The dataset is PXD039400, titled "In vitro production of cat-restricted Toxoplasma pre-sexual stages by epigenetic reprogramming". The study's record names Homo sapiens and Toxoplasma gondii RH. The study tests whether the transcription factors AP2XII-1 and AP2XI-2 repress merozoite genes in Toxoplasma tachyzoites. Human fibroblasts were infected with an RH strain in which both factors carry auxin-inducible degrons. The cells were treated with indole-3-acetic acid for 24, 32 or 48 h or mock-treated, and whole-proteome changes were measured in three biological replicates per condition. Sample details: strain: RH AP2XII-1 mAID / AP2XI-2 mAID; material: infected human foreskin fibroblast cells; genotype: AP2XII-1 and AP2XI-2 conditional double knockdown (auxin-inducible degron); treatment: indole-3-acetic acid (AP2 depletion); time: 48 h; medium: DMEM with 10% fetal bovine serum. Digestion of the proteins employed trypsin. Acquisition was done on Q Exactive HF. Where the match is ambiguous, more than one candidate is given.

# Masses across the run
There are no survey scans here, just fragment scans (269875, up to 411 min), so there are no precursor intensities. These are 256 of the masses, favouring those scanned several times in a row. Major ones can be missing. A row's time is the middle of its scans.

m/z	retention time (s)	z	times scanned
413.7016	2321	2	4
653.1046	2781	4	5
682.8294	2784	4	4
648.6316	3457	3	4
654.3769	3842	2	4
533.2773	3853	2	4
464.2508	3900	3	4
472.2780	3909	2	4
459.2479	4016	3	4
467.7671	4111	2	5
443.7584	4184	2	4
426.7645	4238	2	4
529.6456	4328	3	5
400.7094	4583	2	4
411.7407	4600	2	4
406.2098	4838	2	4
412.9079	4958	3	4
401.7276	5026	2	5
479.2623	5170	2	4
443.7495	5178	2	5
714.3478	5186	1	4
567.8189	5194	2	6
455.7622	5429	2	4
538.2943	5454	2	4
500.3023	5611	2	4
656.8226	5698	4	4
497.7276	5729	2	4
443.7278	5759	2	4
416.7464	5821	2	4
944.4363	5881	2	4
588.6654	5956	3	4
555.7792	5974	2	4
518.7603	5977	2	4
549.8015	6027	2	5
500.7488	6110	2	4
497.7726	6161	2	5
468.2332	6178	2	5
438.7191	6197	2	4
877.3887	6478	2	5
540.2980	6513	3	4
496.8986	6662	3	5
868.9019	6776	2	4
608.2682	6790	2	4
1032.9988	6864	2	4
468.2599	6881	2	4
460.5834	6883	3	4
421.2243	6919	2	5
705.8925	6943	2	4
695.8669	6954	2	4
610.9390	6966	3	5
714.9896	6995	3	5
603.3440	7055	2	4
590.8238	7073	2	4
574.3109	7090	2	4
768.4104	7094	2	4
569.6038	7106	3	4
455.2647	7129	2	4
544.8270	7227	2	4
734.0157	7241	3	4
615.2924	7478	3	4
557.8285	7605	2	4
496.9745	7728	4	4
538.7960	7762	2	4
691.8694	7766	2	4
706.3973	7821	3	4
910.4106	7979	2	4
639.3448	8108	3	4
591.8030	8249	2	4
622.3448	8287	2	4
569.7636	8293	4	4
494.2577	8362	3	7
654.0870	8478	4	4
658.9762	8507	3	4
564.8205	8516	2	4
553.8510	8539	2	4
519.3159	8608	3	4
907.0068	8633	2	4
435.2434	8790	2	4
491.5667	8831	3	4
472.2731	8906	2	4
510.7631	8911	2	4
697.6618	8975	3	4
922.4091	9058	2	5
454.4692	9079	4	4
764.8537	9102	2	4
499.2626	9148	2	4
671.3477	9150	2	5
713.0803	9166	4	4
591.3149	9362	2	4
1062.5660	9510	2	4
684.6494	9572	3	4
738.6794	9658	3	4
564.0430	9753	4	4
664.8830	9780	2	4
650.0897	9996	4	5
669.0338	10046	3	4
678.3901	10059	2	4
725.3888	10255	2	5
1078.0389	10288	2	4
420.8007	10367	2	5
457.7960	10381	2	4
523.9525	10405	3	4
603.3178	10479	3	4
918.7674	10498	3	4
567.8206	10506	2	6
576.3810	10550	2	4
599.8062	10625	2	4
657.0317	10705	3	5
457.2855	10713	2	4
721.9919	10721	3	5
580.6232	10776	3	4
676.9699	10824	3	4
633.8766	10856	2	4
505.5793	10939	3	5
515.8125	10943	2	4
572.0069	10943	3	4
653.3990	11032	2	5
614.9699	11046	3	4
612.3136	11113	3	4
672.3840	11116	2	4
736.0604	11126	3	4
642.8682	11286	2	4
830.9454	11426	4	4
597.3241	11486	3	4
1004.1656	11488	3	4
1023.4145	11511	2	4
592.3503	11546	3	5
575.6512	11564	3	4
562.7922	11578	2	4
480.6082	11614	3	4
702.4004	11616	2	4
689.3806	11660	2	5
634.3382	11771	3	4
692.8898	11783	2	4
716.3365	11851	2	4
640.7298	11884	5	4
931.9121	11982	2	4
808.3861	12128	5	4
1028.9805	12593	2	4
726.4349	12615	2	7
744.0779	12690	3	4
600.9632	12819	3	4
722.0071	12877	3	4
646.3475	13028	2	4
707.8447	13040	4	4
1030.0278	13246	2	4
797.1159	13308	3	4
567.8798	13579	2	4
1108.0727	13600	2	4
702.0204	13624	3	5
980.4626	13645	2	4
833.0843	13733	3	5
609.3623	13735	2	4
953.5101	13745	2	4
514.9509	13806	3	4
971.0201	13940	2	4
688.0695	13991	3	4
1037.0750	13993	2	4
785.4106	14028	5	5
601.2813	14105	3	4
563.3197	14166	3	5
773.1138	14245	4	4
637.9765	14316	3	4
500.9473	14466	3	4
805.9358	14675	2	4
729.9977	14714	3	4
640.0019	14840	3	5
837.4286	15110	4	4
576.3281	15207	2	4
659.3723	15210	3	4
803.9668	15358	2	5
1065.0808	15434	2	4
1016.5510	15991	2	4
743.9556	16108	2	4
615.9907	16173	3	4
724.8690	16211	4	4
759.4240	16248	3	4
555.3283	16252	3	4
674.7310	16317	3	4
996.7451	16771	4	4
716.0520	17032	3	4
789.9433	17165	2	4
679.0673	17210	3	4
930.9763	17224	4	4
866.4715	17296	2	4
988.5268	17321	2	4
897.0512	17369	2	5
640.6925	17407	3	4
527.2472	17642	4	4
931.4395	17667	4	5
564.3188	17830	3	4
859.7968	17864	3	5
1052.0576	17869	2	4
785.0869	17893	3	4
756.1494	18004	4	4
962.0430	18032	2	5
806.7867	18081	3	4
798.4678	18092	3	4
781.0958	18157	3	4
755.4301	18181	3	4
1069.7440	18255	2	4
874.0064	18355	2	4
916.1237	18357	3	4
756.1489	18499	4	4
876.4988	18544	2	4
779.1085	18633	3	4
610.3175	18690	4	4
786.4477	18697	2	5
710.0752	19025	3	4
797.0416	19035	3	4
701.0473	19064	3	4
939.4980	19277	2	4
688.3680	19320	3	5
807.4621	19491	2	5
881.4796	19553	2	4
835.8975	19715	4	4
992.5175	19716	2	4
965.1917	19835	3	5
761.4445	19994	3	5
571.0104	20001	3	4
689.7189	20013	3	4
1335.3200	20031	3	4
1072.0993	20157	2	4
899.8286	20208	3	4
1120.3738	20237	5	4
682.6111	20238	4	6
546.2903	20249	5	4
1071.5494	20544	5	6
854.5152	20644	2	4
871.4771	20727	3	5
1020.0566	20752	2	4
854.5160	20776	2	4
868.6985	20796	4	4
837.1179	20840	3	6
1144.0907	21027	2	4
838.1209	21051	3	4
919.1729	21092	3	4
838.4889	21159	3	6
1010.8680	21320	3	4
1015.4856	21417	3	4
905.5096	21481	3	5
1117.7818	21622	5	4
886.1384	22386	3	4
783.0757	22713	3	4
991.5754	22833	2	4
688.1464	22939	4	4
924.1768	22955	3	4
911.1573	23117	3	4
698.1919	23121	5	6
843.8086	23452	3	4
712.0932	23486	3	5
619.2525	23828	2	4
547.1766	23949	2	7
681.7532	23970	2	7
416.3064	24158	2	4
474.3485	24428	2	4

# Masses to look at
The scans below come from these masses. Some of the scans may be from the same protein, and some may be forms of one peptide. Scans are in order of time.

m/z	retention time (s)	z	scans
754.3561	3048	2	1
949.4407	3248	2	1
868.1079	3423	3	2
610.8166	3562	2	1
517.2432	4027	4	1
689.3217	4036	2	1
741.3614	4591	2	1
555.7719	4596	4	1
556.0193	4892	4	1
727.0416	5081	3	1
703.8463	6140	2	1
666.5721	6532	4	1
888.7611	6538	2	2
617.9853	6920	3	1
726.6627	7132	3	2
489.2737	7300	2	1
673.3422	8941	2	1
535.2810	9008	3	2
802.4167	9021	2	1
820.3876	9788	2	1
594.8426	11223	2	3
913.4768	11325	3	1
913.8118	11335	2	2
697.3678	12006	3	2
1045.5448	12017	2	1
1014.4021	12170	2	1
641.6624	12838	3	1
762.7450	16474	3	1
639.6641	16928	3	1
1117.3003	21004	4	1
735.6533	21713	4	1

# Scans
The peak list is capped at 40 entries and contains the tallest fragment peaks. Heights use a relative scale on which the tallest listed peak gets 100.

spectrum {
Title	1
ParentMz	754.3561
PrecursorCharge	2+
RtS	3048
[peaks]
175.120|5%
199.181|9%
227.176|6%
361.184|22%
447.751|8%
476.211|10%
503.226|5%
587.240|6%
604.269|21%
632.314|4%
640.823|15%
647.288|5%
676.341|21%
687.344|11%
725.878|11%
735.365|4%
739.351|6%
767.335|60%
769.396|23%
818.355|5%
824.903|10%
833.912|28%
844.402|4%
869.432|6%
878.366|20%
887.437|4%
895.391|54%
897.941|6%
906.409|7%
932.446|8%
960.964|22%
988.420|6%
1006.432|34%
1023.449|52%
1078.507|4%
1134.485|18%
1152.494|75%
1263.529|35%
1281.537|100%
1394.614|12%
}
Sequence: LLEEQQYQDGER
Confidence in the match: very high, 99%
Source protein: Beta'-coat protein (TGRH88_042220, A0A7J6JZN0, Toxoplasma gondii)
Ions assigned:
175.120: y_1
361.184: y_3
476.211: y_4
604.269: y_5
767.335: y_6
895.391: y_7
1023.449: y_8
1152.494: y_9
1281.537: y_10
1394.614: y_11
227.176: b_2
587.240: y_5-NH3
878.366: y_7-NH3
1006.432: y_8-NH3
503.226: y_8-H2O++
1134.485: y_9-H2O
1263.529: y_10-H2O
199.181: a_2

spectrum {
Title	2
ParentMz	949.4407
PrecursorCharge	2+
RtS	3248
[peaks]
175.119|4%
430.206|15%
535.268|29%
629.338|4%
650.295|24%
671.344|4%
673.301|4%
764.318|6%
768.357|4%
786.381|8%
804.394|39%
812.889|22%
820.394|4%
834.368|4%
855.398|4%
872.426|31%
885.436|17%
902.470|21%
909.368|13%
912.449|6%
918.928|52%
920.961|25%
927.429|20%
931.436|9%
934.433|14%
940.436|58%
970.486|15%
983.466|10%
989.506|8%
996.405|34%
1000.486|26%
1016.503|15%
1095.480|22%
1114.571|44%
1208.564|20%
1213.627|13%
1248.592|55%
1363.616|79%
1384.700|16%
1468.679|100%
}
Sequence: SGERPYLVSGSDDC(+57.02)TVR
Confidence in the match: very high, 99%
Source protein: Beta'-coat protein (TGRH88_042220, A0A7J6JZN0, Toxoplasma gondii)
Ions assigned:
175.119: y_1
535.268: y_4
650.295: y_5
909.368: y_8
996.405: y_9
1095.480: y_10
1208.564: y_11
1468.679: y_13
812.889: y_14++
430.206: b_4
902.470: b_8
989.506: b_9
1248.592: b_12
1363.616: b_13
673.301: b_6-NH3
786.381: b_7-NH3
940.436: parent-H2O++

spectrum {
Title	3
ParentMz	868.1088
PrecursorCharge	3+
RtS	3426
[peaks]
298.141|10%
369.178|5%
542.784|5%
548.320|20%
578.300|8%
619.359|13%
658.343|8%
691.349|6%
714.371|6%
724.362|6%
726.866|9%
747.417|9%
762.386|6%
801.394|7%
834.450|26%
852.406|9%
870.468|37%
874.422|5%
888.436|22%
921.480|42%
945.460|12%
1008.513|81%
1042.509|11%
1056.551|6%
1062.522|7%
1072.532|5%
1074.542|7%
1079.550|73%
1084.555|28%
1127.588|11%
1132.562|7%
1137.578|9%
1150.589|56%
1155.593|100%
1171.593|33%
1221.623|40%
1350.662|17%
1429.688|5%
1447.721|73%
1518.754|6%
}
Sequence: LPHSHAASSPVAPEAAASSSQAPLYR
Confidence in the match: very high, 99%
Source protein: Beta'-coat protein (TGRH88_042220, A0A7J6JZN0, Toxoplasma gondii)
Ions assigned:
548.320: y_4
619.359: y_5
747.417: y_6
834.450: y_7
921.480: y_8
1008.513: y_9
1079.550: y_10
1150.589: y_11
1221.623: y_12
1350.662: y_13
1447.721: y_14
724.362: y_14++
1518.754: y_15
714.371: b_7
888.436: b_9
1084.555: b_11
542.784: b_11++
1155.593: b_12
578.300: b_12++
691.349: b_14++
726.866: b_15++
762.386: b_16++
1062.522: y_10-NH3
1137.578: b_12-H2O
298.141: internal APE
369.178: internal APEA

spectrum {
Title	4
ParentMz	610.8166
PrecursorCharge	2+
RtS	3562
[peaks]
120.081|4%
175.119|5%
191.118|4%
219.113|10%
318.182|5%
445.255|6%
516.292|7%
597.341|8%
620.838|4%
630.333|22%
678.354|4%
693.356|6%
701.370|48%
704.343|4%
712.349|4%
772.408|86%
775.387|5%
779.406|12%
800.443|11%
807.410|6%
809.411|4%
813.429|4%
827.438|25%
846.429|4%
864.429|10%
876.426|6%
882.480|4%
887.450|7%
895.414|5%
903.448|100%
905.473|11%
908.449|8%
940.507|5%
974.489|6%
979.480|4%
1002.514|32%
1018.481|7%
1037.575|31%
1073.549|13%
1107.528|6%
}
Sequence: FAVMAANAAQAR
Confidence in the match: very high, 99%
Source protein: Beta'-coat protein (TGRH88_042220, A0A7J6JZN0, Toxoplasma gondii)
Ions assigned:
175.119: y_1
445.255: y_4
516.292: y_5
630.333: y_6
701.370: y_7
772.408: y_8
903.448: y_9
1002.514: y_10
1073.549: y_11
219.113: b_2
318.182: b_3
191.118: a_2
120.081: imm. F

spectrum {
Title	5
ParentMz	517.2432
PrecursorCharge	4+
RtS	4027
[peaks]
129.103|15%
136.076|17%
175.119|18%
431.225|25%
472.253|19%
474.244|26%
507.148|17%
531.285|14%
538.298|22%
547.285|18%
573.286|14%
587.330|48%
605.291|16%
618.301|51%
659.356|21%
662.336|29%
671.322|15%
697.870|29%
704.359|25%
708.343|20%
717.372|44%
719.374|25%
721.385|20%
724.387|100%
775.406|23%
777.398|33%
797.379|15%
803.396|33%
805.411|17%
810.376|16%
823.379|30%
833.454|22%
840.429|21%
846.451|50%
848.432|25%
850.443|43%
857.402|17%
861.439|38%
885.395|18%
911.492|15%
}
Sequence: C(+57.02)WC(+57.02)AGQVETLHHLNAGGR
Confidence in the match: high, 90%
Source protein: Beta'-coat protein (TGRH88_042220, A0A7J6JZN0, Toxoplasma gondii)
Ions assigned:
175.119: y_1
474.244: y_5
587.330: y_6
724.387: y_7
861.439: y_8
431.225: y_8++
538.298: y_10++
507.148: b_3

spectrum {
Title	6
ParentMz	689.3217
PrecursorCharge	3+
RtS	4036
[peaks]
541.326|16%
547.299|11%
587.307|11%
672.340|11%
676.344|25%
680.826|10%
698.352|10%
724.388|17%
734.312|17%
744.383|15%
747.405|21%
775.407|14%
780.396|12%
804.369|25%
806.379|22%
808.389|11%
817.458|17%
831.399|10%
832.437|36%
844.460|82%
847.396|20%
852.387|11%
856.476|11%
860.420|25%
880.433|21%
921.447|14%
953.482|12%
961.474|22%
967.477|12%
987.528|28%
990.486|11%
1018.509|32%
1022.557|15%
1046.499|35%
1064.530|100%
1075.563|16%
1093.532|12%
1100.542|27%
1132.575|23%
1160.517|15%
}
Sequence: C(+57.02)WC(+57.02)AGQVETLHHLNAGGR
Confidence in the match: low, 60%
Source protein: Beta'-coat protein (TGRH88_042220, A0A7J6JZN0, Toxoplasma gondii), if the peptide is right
Ions assigned:
724.388: y_7
1075.563: y_10
780.396: y_15++
860.420: y_16++

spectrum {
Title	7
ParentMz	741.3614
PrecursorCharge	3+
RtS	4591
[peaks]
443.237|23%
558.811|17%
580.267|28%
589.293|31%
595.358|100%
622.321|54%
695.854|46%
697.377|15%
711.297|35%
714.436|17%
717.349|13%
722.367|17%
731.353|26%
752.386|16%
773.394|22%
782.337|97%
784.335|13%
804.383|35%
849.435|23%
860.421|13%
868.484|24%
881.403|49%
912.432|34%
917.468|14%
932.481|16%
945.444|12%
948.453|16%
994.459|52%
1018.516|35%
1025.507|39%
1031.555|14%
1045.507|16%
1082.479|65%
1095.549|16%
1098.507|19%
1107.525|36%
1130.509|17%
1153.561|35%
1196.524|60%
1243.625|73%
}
Sequence: ELGQC(+57.02)EIFPQTISHHPNGR picked at isotope +2
Confidence in the match: high, 90%
Source protein: Beta'-coat protein (TGRH88_042220, A0A7J6JZN0, Toxoplasma gondii)
Ions assigned:
443.237: y_4
717.349: y_6
804.383: y_7
917.468: y_8
1018.516: y_9
1243.625: y_11
622.321: y_11++
695.854: y_12++
752.386: y_13++

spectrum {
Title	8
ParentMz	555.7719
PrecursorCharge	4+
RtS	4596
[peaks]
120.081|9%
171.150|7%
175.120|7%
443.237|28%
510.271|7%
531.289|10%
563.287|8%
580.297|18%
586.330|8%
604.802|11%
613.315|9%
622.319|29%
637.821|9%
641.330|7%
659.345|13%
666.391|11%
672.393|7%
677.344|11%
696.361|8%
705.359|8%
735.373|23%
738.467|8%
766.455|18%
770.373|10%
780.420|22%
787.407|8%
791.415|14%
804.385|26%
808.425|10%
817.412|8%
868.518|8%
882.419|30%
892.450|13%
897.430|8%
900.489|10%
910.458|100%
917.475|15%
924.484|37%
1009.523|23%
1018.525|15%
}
Sequence: ELGQC(+57.02)EIFPQTISHHPNGR
Confidence in the match: high, 90%
Source protein: Beta'-coat protein (TGRH88_042220, A0A7J6JZN0, Toxoplasma gondii)
Ions assigned:
175.120: y_1
443.237: y_4
580.297: y_5
804.385: y_7
917.475: y_8
1018.525: y_9
622.319: y_11++
613.315: y_11-H2O++
120.081: imm. F

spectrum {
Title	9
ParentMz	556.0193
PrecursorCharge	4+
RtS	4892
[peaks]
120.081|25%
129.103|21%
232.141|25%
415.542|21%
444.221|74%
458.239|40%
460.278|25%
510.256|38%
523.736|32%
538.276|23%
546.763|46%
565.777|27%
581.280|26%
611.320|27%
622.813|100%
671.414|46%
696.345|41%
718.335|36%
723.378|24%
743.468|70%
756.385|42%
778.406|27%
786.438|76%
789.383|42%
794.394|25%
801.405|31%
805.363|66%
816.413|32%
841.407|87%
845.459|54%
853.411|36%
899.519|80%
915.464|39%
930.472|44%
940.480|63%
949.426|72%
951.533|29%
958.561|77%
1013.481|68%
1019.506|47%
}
Relative to scan 8, the neutral mass is about 0.99 Da heavier. Moved by the same mass, divided by the ion's charge: that scan's y_4 to 444.221, y_5 to 581.280, y_7 to 805.363, y_9 to 1019.506, y_11++ to 622.813.
Sequence: ELGQC(+57.02)EIFPQTISHHPN(+0.98)GR
Confidence in the match: high, 90%
Source protein: Beta'-coat protein (TGRH88_042220, A0A7J6JZN0, Toxoplasma gondii)
Ions assigned:
232.141: y_2
444.221: y_4
581.280: y_5
718.335: y_6
805.363: y_7
1019.506: y_9
510.256: y_9++
622.813: y_11++
415.542: y_11+++
696.345: y_12++
565.777: y_10-NH3++
120.081: imm. F

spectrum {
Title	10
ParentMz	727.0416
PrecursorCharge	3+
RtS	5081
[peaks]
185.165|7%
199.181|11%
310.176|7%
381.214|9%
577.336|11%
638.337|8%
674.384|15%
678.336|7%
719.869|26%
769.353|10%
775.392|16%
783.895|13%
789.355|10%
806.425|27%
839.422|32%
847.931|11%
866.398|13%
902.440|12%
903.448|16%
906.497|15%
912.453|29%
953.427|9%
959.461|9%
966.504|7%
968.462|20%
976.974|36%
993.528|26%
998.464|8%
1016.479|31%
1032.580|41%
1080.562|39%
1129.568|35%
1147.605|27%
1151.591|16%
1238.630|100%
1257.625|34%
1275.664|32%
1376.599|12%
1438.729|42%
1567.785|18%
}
Against scan 1, this peptide measures about 671.41 Da heavier. Shifted by that mass: scan 1's y_3 to 1032.580 (y_9 here), y_4 to 1147.605 (y_10 here), y_5 to 1275.664 (y_11 here), y_6 to 1438.729 (y_12 here).
Sequence: LLEEQQYQDGERLPVAYK
Confidence in the match: very high, 99%
Source protein: Beta'-coat protein (TGRH88_042220, A0A7J6JZN0, Toxoplasma gondii)
Ions assigned:
310.176: y_2
381.214: y_3
577.336: y_5
1032.580: y_9
1147.605: y_10
1275.664: y_11
638.337: y_11++
1438.729: y_12
719.869: y_12++
783.895: y_13++
847.931: y_14++
912.453: y_15++
976.974: y_16++
775.392: y_13-NH3++
839.422: y_14-NH3++
903.448: y_15-H2O++
968.462: y_16-NH3++
199.181: a_2

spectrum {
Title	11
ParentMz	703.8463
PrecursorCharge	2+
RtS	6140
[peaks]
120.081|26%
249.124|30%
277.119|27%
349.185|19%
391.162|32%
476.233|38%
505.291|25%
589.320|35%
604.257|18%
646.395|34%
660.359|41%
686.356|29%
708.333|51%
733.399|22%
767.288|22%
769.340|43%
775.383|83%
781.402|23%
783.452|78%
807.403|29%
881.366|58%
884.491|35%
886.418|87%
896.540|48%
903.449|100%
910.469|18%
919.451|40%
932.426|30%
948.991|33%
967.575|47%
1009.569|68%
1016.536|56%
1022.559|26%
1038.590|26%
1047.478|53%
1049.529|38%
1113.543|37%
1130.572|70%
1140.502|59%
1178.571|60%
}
Sequence: FENLQDAIEAEK
Confidence in the match: very high, 99%
Source protein: Beta'-coat protein (TGRH88_042220, A0A7J6JZN0, Toxoplasma gondii)
Ions assigned:
476.233: y_4
589.320: y_5
660.359: y_6
775.383: y_7
903.449: y_8
1016.536: y_9
1130.572: y_10
277.119: b_2
391.162: b_3
886.418: y_8-NH3
249.124: a_2
120.081: imm. F

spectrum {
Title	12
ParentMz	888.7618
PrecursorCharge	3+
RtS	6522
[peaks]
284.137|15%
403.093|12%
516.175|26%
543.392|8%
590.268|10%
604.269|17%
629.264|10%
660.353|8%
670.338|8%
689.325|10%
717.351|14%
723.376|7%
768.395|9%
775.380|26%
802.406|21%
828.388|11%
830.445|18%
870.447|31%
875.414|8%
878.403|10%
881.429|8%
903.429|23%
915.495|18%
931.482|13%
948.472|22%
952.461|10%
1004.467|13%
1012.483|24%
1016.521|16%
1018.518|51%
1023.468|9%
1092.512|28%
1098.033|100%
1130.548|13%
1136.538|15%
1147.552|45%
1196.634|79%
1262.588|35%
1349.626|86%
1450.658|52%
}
Sequence: AGGPADPAEHPEKFENLQDAIEAEK picked at isotope +1
Confidence in the match: high, 90%
Source protein: Beta'-coat protein (TGRH88_042220, A0A7J6JZN0, Toxoplasma gondii)
Ions assigned:
660.353: y_6
775.380: y_7
903.429: y_8
1016.521: y_9
1130.548: y_10
1098.033: y_19++

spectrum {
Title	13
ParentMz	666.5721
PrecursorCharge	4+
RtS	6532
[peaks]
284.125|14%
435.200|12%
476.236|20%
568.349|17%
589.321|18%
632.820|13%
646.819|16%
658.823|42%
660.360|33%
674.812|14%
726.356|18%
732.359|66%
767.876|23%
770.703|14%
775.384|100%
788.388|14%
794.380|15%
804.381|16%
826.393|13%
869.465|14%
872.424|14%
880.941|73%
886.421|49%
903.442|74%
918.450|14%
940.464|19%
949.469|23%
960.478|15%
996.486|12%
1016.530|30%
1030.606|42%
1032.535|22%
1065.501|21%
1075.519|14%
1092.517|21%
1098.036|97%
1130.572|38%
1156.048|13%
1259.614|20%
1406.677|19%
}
Compared with scan 11, this peptide measures about 1256.58 Da heavier. Recurring here: scan 11's y_4, y_5, y_6, y_7, y_8, y_9 and y_10.
Sequence: AGGPADPAEHPEKFENLQDAIEAEK
Confidence in the match: very high, 99%
Source protein: Beta'-coat protein (TGRH88_042220, A0A7J6JZN0, Toxoplasma gondii)
Ions assigned:
476.236: y_4
589.321: y_5
660.360: y_6
775.384: y_7
903.442: y_8
1016.530: y_9
1130.572: y_10
1259.614: y_11
1406.677: y_12
880.941: y_15++
949.469: y_16++
1098.036: y_19++
732.359: y_19+++
770.703: y_20+++
794.380: y_21+++
886.421: y_8-NH3
872.424: y_15-NH3++
940.464: y_16-H2O++
284.125: internal PAD
435.200: internal PAEH

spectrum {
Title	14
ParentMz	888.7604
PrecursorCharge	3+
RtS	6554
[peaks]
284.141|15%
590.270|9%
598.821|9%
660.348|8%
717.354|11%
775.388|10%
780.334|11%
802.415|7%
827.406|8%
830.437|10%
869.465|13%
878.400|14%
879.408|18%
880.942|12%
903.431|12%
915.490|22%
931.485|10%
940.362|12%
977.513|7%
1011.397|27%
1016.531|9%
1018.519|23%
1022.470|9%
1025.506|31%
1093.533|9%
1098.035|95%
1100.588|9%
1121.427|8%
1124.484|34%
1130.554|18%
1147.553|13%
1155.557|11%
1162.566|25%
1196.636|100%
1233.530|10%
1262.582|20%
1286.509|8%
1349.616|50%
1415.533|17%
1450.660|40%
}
Sequence: AGGPADPAEHPEKFENLQDAIEAEK picked at isotope +1
Confidence in the match: high, 90%
Source protein: Beta'-coat protein (TGRH88_042220, A0A7J6JZN0, Toxoplasma gondii)
Ions assigned:
660.348: y_6
775.388: y_7
903.431: y_8
1016.531: y_9
1130.554: y_10
880.942: y_15++
1098.035: y_19++
1155.557: y_20++

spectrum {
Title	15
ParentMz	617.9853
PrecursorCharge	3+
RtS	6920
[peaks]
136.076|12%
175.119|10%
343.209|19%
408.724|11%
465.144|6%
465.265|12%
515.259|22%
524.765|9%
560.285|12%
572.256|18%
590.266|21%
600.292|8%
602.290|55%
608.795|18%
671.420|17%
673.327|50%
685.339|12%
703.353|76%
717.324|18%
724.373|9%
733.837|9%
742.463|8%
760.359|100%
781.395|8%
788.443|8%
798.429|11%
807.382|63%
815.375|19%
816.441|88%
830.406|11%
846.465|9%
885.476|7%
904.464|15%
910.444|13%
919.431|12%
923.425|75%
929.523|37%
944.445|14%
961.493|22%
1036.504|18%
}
Sequence: DHHSLLLLYSASGDAPR
Confidence in the match: very high, 99%
Source protein: Beta'-coat protein (TGRH88_042220, A0A7J6JZN0, Toxoplasma gondii)
Ions assigned:
175.119: y_1
343.209: y_3
515.259: y_5
602.290: y_6
673.327: y_7
760.359: y_8
923.425: y_9
1036.504: y_10
590.266: b_5
703.353: b_6
816.441: b_7
408.724: b_7++
929.523: b_8
465.265: b_8++
572.256: b_5-H2O
685.339: b_6-H2O
798.429: b_7-H2O
830.406: b_16-H2O++
788.443: a_7
136.076: imm. Y

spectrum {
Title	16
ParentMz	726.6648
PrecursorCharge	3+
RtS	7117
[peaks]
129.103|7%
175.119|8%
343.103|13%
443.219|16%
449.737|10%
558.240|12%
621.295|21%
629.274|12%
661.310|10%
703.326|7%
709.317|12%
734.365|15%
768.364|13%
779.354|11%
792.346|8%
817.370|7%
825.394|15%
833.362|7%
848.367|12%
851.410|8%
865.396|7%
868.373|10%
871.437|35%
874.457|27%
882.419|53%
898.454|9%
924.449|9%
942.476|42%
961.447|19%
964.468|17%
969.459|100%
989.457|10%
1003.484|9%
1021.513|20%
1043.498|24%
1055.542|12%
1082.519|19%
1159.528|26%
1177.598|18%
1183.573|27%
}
Sequence: EAC(+57.02)VSGFDETLSGVPADMHR
Confidence in the match: high, 90%
Source protein: Beta'-coat protein (TGRH88_042220, A0A7J6JZN0, Toxoplasma gondii)
Ions assigned:
175.119: y_1
443.219: y_3
558.240: y_4
629.274: y_5
825.394: y_7
882.419: y_8
969.459: y_9
1082.519: y_10
1183.573: y_11
989.457: y_18++
709.317: y_6-NH3
865.396: y_8-NH3
779.354: y_14-NH3++
343.103: b_3-H2O

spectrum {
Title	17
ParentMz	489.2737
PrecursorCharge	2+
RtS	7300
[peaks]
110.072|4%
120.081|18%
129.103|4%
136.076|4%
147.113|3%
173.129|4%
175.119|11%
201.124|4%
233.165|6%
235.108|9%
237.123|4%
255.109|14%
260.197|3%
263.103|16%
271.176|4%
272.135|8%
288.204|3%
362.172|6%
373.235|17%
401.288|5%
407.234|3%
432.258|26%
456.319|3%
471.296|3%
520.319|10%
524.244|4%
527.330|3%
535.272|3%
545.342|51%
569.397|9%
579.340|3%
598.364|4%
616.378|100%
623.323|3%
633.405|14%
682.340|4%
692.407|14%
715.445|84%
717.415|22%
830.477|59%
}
Sequence: FDVALSLGR
Confidence in the match: very high, 98%
Source protein: Beta'-coat protein (TGRH88_042220, A0A7J6JZN0, Toxoplasma gondii)
Ions assigned:
175.119: y_1
432.258: y_4
545.342: y_5
616.378: y_6
715.445: y_7
830.477: y_8
263.103: b_2
362.172: b_3
527.330: y_5-H2O
598.364: y_6-H2O
235.108: a_2
173.129: internal LS-CO
201.124: internal LS
120.081: imm. F

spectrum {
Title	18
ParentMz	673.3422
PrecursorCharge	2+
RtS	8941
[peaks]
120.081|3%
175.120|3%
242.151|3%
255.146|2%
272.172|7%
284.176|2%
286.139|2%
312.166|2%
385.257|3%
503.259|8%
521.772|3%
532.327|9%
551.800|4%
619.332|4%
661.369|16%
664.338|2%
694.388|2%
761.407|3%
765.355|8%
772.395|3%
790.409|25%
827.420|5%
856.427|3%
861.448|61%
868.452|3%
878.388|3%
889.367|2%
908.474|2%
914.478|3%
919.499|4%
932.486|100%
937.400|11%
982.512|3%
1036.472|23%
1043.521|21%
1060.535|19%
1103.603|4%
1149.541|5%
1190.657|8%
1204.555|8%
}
Sequence: GDLQAAEEFLPR
Confidence in the match: very high, 99%
Source protein: Beta'-coat protein (TGRH88_042220, A0A7J6JZN0, Toxoplasma gondii)
Ions assigned:
175.120: y_1
272.172: y_2
385.257: y_3
532.327: y_4
661.369: y_5
790.409: y_6
861.448: y_7
932.486: y_8
1060.535: y_9
286.139: b_3
255.146: y_2-NH3
772.395: y_6-H2O
914.478: y_8-H2O
1043.521: y_9-NH3
521.772: y_9-H2O++
664.338: parent-H2O++
242.151: internal LQ
120.081: imm. F

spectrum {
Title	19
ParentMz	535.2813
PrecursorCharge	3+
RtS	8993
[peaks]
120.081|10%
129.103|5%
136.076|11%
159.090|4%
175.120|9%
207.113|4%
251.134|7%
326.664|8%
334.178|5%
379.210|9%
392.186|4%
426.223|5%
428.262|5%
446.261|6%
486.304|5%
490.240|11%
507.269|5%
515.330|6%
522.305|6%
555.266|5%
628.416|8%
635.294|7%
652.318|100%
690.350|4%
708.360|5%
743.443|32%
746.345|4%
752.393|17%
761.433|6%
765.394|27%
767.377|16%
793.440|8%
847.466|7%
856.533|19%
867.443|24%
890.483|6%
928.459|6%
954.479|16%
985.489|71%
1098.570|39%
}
Sequence: ASSFILGYLPEHNR
Confidence in the match: very high, 99%
Source protein: Beta'-coat protein (TGRH88_042220, A0A7J6JZN0, Toxoplasma gondii)
Ions assigned:
175.120: y_1
426.223: y_3
555.266: y_4
652.318: y_5
326.664: y_5++
765.394: y_6
928.459: y_7
985.489: y_8
1098.570: y_9
635.294: y_5-NH3
334.178: internal LGY
120.081: imm. F
136.076: imm. Y

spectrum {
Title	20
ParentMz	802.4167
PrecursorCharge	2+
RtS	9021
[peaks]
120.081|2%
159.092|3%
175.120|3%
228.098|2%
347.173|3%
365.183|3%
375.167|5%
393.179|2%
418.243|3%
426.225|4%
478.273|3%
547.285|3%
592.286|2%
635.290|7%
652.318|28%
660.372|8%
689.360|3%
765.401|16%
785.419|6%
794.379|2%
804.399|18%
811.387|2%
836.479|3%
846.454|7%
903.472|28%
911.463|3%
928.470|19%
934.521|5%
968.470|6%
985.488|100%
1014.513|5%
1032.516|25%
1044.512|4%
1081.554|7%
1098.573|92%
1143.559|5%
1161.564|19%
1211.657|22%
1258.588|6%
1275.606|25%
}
Same neutral mass as scan 19, at another charge and at about the same time. The peaks in common include scan 19's y_1, y_3, y_5, y_6, y_7, y_8 and y_9.
Sequence: ASSFILGYLPEHNR
Confidence in the match: very high, 99%
Source protein: Beta'-coat protein (TGRH88_042220, A0A7J6JZN0, Toxoplasma gondii)
Ions assigned:
175.120: y_1
426.225: y_3
652.318: y_5
765.401: y_6
928.470: y_7
985.488: y_8
1098.573: y_9
1211.657: y_10
393.179: b_4
635.290: y_5-NH3
968.470: y_8-NH3
1081.554: y_9-NH3
228.098: b_3-H2O
375.167: b_4-H2O
365.183: a_4
120.081: imm. F
Further peaks fit a co-eluting peptide: AAWNEEGWLETAAR, charge 2, m/z 802.38; its peaks: y_4 418.243, y_5 547.285, y_6 660.372, y_7 846.454, y_8 903.472, y_9 1032.516, y_10 1161.564, y_11 1275.606

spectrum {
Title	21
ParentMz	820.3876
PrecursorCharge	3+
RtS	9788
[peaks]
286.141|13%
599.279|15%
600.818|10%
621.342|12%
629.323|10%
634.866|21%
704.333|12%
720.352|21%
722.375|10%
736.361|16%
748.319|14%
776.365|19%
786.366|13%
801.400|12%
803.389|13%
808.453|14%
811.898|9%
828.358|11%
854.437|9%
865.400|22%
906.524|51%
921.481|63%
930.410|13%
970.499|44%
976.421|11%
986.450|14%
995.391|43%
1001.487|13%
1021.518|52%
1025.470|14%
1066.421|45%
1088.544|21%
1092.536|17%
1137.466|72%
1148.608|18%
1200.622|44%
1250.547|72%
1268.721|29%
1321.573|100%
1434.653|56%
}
Sequence: LGDMALETGHLALAASC(+57.02)FHEC(+57.02)R
Confidence in the match: high, 90%
Source protein: Beta'-coat protein (TGRH88_042220, A0A7J6JZN0, Toxoplasma gondii)
Ions assigned:
748.319: y_5
995.391: y_7
1066.421: y_8
1137.466: y_9
1250.547: y_10
1321.573: y_11
1434.653: y_12
786.366: y_13++
865.400: y_15++
986.450: y_17++
286.141: b_3
1025.470: b_10

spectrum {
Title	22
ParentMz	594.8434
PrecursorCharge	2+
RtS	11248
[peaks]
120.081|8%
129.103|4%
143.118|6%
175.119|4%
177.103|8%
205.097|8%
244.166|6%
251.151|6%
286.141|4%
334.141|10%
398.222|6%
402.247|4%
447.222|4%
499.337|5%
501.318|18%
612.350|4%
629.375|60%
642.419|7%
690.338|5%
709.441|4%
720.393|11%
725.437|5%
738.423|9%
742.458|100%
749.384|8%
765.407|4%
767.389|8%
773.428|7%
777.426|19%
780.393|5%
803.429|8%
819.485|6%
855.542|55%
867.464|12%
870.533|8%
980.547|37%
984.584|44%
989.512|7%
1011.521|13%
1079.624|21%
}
Sequence: GFEILQVNLR
Confidence in the match: very high, 99%
Source protein: Beta'-coat protein (TGRH88_042220, A0A7J6JZN0, Toxoplasma gondii)
Ions assigned:
175.119: y_1
402.247: y_3
501.318: y_4
629.375: y_5
742.458: y_6
855.542: y_7
984.584: y_8
205.097: b_2
334.141: b_3
447.222: b_4
612.350: y_5-NH3
725.437: y_6-NH3
177.103: a_2
120.081: imm. F

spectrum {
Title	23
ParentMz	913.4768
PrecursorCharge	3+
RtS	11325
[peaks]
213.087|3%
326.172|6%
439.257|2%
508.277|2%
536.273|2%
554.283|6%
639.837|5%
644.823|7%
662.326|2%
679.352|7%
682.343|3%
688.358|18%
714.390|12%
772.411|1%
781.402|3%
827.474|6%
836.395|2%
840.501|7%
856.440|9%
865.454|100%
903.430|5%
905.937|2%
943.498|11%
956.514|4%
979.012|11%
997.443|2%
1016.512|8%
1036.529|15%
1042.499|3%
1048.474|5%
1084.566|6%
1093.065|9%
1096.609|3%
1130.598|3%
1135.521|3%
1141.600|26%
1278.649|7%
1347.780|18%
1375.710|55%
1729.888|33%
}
Sequence: EVPDLLDAGVPGSLPHGQELPVNGTAR
Confidence in the match: very high, 98%
Source protein: Beta'-coat protein (TGRH88_042220, A0A7J6JZN0, Toxoplasma gondii)
Ions assigned:
714.390: y_7
827.474: y_8
956.514: y_9
1084.566: y_10
1141.600: y_11
1278.649: y_12
639.837: y_12++
1375.710: y_13
688.358: y_13++
1729.888: y_17
865.454: y_17++
943.498: y_19++
979.012: y_20++
1036.529: y_21++
1093.065: y_22++
326.172: b_3
554.283: b_5
679.352: y_13-H2O++
856.440: y_17-H2O++
536.273: b_5-H2O
213.087: internal PD
439.257: internal PDLL
662.326: internal PHGQEL

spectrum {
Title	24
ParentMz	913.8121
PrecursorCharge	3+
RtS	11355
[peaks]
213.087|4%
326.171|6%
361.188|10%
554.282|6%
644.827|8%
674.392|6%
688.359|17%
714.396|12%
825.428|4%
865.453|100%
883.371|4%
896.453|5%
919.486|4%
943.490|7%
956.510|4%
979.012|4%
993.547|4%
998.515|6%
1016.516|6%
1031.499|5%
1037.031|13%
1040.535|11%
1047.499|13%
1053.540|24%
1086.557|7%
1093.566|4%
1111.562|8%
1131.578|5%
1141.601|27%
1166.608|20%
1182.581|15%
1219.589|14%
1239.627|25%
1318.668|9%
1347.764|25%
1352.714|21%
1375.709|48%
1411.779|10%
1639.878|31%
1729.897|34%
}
Sequence: EVPDLLDAGVPGSLPHGQELPVNGTAR picked at isotope +1
Confidence in the match: high, 90%
Source protein: Beta'-coat protein (TGRH88_042220, A0A7J6JZN0, Toxoplasma gondii)
Ions assigned:
714.396: y_7
956.510: y_9
1141.601: y_11
1375.709: y_13
688.359: y_13++
1729.897: y_17
865.453: y_17++
943.490: y_19++
979.012: y_20++
326.171: b_3
554.282: b_5
213.087: internal PD

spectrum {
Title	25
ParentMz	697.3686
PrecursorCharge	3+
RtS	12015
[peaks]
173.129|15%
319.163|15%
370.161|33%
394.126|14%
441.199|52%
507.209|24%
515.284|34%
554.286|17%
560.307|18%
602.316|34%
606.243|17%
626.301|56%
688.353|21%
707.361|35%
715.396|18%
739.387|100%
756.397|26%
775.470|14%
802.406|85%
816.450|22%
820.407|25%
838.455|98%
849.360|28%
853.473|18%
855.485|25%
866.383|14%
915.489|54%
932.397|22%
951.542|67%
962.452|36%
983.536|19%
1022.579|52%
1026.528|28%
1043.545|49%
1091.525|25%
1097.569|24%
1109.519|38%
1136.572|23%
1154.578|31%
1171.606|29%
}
Sequence: SLLDYDIVQQINQEGVQK
Confidence in the match: high, 90%
Source protein: Beta'-coat protein (TGRH88_042220, A0A7J6JZN0, Toxoplasma gondii)
Ions assigned:
560.307: y_5
802.406: y_7
915.489: y_8
1043.545: y_9
1171.606: y_10
820.407: b_7
1026.528: y_9-NH3
1154.578: y_10-NH3
173.129: a_2
394.126: internal DYD
507.209: internal LDYD

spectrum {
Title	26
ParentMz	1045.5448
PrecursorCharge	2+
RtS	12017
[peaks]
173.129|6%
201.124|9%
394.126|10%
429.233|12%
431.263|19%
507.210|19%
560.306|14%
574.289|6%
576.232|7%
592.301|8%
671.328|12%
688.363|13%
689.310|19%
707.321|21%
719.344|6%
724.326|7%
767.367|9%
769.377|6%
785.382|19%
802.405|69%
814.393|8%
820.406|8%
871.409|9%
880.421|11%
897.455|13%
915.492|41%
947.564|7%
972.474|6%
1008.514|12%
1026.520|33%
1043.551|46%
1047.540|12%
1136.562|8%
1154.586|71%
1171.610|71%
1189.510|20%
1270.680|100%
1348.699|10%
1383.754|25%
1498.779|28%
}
Same neutral mass as scan 25, at another charge and at about the same time. The peaks in common include scan 25's b_7, y_5, y_7, y_8, y_9 and y_10.
Sequence: SLLDYDIVQQINQEGVQK
Confidence in the match: very high, 99%
Source protein: Beta'-coat protein (TGRH88_042220, A0A7J6JZN0, Toxoplasma gondii)
Ions assigned:
431.263: y_4
560.306: y_5
688.363: y_6
802.405: y_7
915.492: y_8
1043.551: y_9
1171.610: y_10
1270.680: y_11
1383.754: y_12
1498.779: y_13
201.124: b_2
429.233: b_4
592.301: b_5
707.321: b_6
820.406: b_7
1047.540: b_9
785.382: y_7-NH3
1026.520: y_9-NH3
1154.586: y_10-NH3
880.421: y_15-NH3++
574.289: b_5-H2O
689.310: b_6-H2O
173.129: a_2
394.126: internal DYD
507.210: internal LDYD

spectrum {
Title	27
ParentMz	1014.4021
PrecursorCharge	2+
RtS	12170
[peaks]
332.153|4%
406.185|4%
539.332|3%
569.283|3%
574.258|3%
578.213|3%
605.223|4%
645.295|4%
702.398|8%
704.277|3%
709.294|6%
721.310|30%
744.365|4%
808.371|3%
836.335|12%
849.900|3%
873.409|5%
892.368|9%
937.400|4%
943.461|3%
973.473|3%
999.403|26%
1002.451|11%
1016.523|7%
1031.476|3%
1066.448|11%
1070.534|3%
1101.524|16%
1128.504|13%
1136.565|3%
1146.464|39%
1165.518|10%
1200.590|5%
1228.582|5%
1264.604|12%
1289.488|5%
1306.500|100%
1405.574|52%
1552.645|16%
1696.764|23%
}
Sequence: ASDDSFVC(+57.02)FYDWEAC(+57.02)R
Confidence in the match: very high, 99%
Source protein: Beta'-coat protein (TGRH88_042220, A0A7J6JZN0, Toxoplasma gondii)
Ions assigned:
406.185: y_3
721.310: y_5
836.335: y_6
999.403: y_7
1146.464: y_8
1306.500: y_9
1405.574: y_10
1552.645: y_11
605.223: b_6-H2O
704.277: b_7-H2O
1289.488: b_11-H2O
Further peaks fit a co-eluting peptide: GDTEAQSGTGDDSDFPQAVVEEVADM(+15.99)SGGR, charge 3, m/z 1015.10; its peaks: y_7 709.294, y_9 937.400, y_10 1066.448, y_11 1165.518

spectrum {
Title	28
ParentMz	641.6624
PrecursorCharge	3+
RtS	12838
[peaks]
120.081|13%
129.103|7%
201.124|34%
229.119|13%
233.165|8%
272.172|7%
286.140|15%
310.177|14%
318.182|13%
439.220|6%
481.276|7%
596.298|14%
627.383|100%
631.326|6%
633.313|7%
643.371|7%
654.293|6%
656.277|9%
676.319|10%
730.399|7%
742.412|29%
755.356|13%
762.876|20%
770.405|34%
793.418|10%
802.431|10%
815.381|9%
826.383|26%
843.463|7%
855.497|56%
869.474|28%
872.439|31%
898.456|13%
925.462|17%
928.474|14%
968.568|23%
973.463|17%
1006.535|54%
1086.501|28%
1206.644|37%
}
Sequence: DLGLSAC(+57.02)SLHVAFIEYK
Confidence in the match: very high, 99%
Source protein: Beta'-coat protein (TGRH88_042220, A0A7J6JZN0, Toxoplasma gondii)
Ions assigned:
310.177: y_2
439.220: y_3
770.405: y_6
869.474: y_7
1006.535: y_8
1206.644: y_10
762.876: y_13++
229.119: b_2
286.140: b_3
129.103: y_1-H2O
201.124: a_2
318.182: internal VAF
120.081: imm. F

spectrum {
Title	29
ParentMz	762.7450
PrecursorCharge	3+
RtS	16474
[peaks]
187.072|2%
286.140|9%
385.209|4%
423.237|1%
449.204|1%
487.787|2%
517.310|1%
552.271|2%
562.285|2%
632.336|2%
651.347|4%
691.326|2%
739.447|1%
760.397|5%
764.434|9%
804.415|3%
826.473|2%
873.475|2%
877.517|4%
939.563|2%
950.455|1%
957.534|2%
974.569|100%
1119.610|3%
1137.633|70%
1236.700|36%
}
Sequence: IRNELLSISLDEVLEGAGETK
Confidence in the match: high, 90%
Source protein: Beta'-coat protein (TGRH88_042220, A0A7J6JZN0, Toxoplasma gondii)
Ions assigned:
562.285: y_6
691.326: y_7
804.415: y_8
739.447: b_6
826.473: b_7
939.563: b_8
1236.700: b_11-H2O
Further peaks fit a co-eluting peptide: DAVVYPILVEFTR, charge 2, m/z 761.42; its peaks: b_2 187.072, b_3 286.140, b_4 385.209, y_3 423.237, y_5 651.347, y_6 764.434, y_7 877.517, y_8 974.569, y_9 1137.633

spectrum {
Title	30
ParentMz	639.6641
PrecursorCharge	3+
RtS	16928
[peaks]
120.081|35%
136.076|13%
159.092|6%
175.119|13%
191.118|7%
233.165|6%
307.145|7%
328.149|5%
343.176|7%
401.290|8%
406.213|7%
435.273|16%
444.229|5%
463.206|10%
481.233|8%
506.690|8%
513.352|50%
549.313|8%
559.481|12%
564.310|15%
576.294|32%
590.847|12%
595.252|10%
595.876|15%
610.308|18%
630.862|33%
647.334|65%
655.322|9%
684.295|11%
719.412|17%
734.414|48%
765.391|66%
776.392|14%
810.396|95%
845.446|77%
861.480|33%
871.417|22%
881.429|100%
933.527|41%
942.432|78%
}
Sequence: DKNFTVAFLAYALC(+57.02)QR
Confidence in the match: high, 90%
Source protein: Beta'-coat protein (TGRH88_042220, A0A7J6JZN0, Toxoplasma gondii)
Ions assigned:
175.119: y_1
463.206: y_3
576.294: y_4
647.334: y_5
810.396: y_6
881.429: y_7
776.392: b_7
120.081: imm. F
136.076: imm. Y

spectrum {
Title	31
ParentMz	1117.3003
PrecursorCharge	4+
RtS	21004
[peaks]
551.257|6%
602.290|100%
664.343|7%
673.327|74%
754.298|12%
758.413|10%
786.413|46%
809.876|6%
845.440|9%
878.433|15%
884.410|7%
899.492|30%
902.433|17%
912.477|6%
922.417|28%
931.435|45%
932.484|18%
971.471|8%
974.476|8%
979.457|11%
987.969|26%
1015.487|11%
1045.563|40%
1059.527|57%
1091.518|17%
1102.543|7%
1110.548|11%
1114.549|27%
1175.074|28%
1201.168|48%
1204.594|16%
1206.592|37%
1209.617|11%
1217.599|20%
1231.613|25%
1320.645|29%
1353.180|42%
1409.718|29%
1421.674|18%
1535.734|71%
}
Sequence: QDEVNNAPHVLSAQDQDILASLFPNTINTNFC(+57.02)LLAPASGDR
Confidence in the match: high, 90%
Ions assigned:
602.290: y_6
673.327: y_7
786.413: y_8
899.492: y_9
1059.527: y_10
1206.592: y_11
1320.645: y_12
1421.674: y_13
1535.734: y_14
1217.599: b_11
809.876: b_15++
931.435: b_17++
987.969: b_18++
1102.543: y_20-NH3++
754.298: b_7-NH3
922.417: b_17-H2O++
979.457: b_18-NH3++
1114.549: b_21-H2O++

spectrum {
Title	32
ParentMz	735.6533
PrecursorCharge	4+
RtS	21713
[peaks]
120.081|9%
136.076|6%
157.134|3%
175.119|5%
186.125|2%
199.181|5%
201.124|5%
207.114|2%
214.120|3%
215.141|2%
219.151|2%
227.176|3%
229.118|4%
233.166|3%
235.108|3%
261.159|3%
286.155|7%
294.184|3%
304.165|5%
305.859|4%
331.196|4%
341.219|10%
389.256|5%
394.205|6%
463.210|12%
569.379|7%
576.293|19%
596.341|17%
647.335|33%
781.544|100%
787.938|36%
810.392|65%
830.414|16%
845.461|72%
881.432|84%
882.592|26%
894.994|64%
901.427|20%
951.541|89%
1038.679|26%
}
Compared with scan 30, this peptide measures about 1022.61 Da heavier. Shared peaks include that scan's y_1, y_3, y_4, y_5, y_6 and y_7.
Sequence: LLNVAAEALKDKNFTVAFLAYALC(+57.02)QR
Confidence in the match: high, 90%
Source protein: Beta'-coat protein (TGRH88_042220, A0A7J6JZN0, Toxoplasma gondii)
Ions assigned:
175.119: y_1
463.210: y_3
576.293: y_4
647.335: y_5
810.392: y_6
881.432: y_7
227.176: b_2
341.219: b_3
286.155: y_2-NH3
199.181: a_2
120.081: imm. F
136.076: imm. Y

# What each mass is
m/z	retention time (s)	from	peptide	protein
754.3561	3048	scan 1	LLEEQQYQDGER	Beta'-coat protein (A0A7J6JZN0)
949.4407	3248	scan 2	SGERPYLVSGSDDC(+57.02)TVR	Beta'-coat protein (A0A7J6JZN0)
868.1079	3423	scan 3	LPHSHAASSPVAPEAAASSSQAPLYR	Beta'-coat protein (A0A7J6JZN0)
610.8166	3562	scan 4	FAVMAANAAQAR	Beta'-coat protein (A0A7J6JZN0)
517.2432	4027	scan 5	C(+57.02)WC(+57.02)AGQVETLHHLNAGGR	Beta'-coat protein (A0A7J6JZN0)
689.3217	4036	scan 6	C(+57.02)WC(+57.02)AGQVETLHHLNAGGR (uncertain)	Beta'-coat protein (A0A7J6JZN0), if the peptide is right
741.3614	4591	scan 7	ELGQC(+57.02)EIFPQTISHHPNGR picked at isotope +2	Beta'-coat protein (A0A7J6JZN0)
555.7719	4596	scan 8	ELGQC(+57.02)EIFPQTISHHPNGR	Beta'-coat protein (A0A7J6JZN0)
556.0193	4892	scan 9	ELGQC(+57.02)EIFPQTISHHPN(+0.98)GR	Beta'-coat protein (A0A7J6JZN0)
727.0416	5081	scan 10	LLEEQQYQDGERLPVAYK	Beta'-coat protein (A0A7J6JZN0)
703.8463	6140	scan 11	FENLQDAIEAEK	Beta'-coat protein (A0A7J6JZN0)
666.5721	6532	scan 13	AGGPADPAEHPEKFENLQDAIEAEK	Beta'-coat protein (A0A7J6JZN0)
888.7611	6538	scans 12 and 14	AGGPADPAEHPEKFENLQDAIEAEK picked at isotope +1	Beta'-coat protein (A0A7J6JZN0)
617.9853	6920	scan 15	DHHSLLLLYSASGDAPR	Beta'-coat protein (A0A7J6JZN0)
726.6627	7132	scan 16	EAC(+57.02)VSGFDETLSGVPADMHR	Beta'-coat protein (A0A7J6JZN0)
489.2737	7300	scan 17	FDVALSLGR	Beta'-coat protein (A0A7J6JZN0)
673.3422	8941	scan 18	GDLQAAEEFLPR	Beta'-coat protein (A0A7J6JZN0)
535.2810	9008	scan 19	ASSFILGYLPEHNR	Beta'-coat protein (A0A7J6JZN0)
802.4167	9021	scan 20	ASSFILGYLPEHNR	Beta'-coat protein (A0A7J6JZN0)
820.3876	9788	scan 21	LGDMALETGHLALAASC(+57.02)FHEC(+57.02)R	Beta'-coat protein (A0A7J6JZN0)
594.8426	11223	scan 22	GFEILQVNLR	Beta'-coat protein (A0A7J6JZN0)
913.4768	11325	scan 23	EVPDLLDAGVPGSLPHGQELPVNGTAR	Beta'-coat protein (A0A7J6JZN0)
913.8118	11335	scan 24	EVPDLLDAGVPGSLPHGQELPVNGTAR picked at isotope +1	Beta'-coat protein (A0A7J6JZN0)
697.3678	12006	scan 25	SLLDYDIVQQINQEGVQK	Beta'-coat protein (A0A7J6JZN0)
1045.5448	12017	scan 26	SLLDYDIVQQINQEGVQK	Beta'-coat protein (A0A7J6JZN0)
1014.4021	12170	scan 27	ASDDSFVC(+57.02)FYDWEAC(+57.02)R	Beta'-coat protein (A0A7J6JZN0)
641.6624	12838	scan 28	DLGLSAC(+57.02)SLHVAFIEYK	Beta'-coat protein (A0A7J6JZN0)
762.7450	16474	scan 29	IRNELLSISLDEVLEGAGETK	Beta'-coat protein (A0A7J6JZN0)
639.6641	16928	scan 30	DKNFTVAFLAYALC(+57.02)QR	Beta'-coat protein (A0A7J6JZN0)
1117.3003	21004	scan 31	QDEVNNAPHVLSAQDQDILASLFPNTINTNFC(+57.02)LLAPASGDR	-
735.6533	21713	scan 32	LLNVAAEALKDKNFTVAFLAYALC(+57.02)QR	Beta'-coat protein (A0A7J6JZN0)

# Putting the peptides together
- Scans 1, 2, 3, 4, 5, 7, 8, 9, 10, 11, 12, 13, 14, 15, 16, 17, 18, 19, 20, 21, 22, 23, 24, 25, 26, 27, 28, 29, 30 and 32: 23 peptides of Beta'-coat protein (TGRH88_042220, A0A7J6JZN0, Toxoplasma gondii). These scans cover residues 212-228, 367-413, 490-505, 543-554, 595-626, 633-649, 655-666, 699-707, 735-799, 865-889 and 909-1020 of its 1256 residues. Scan 6 may belong here too.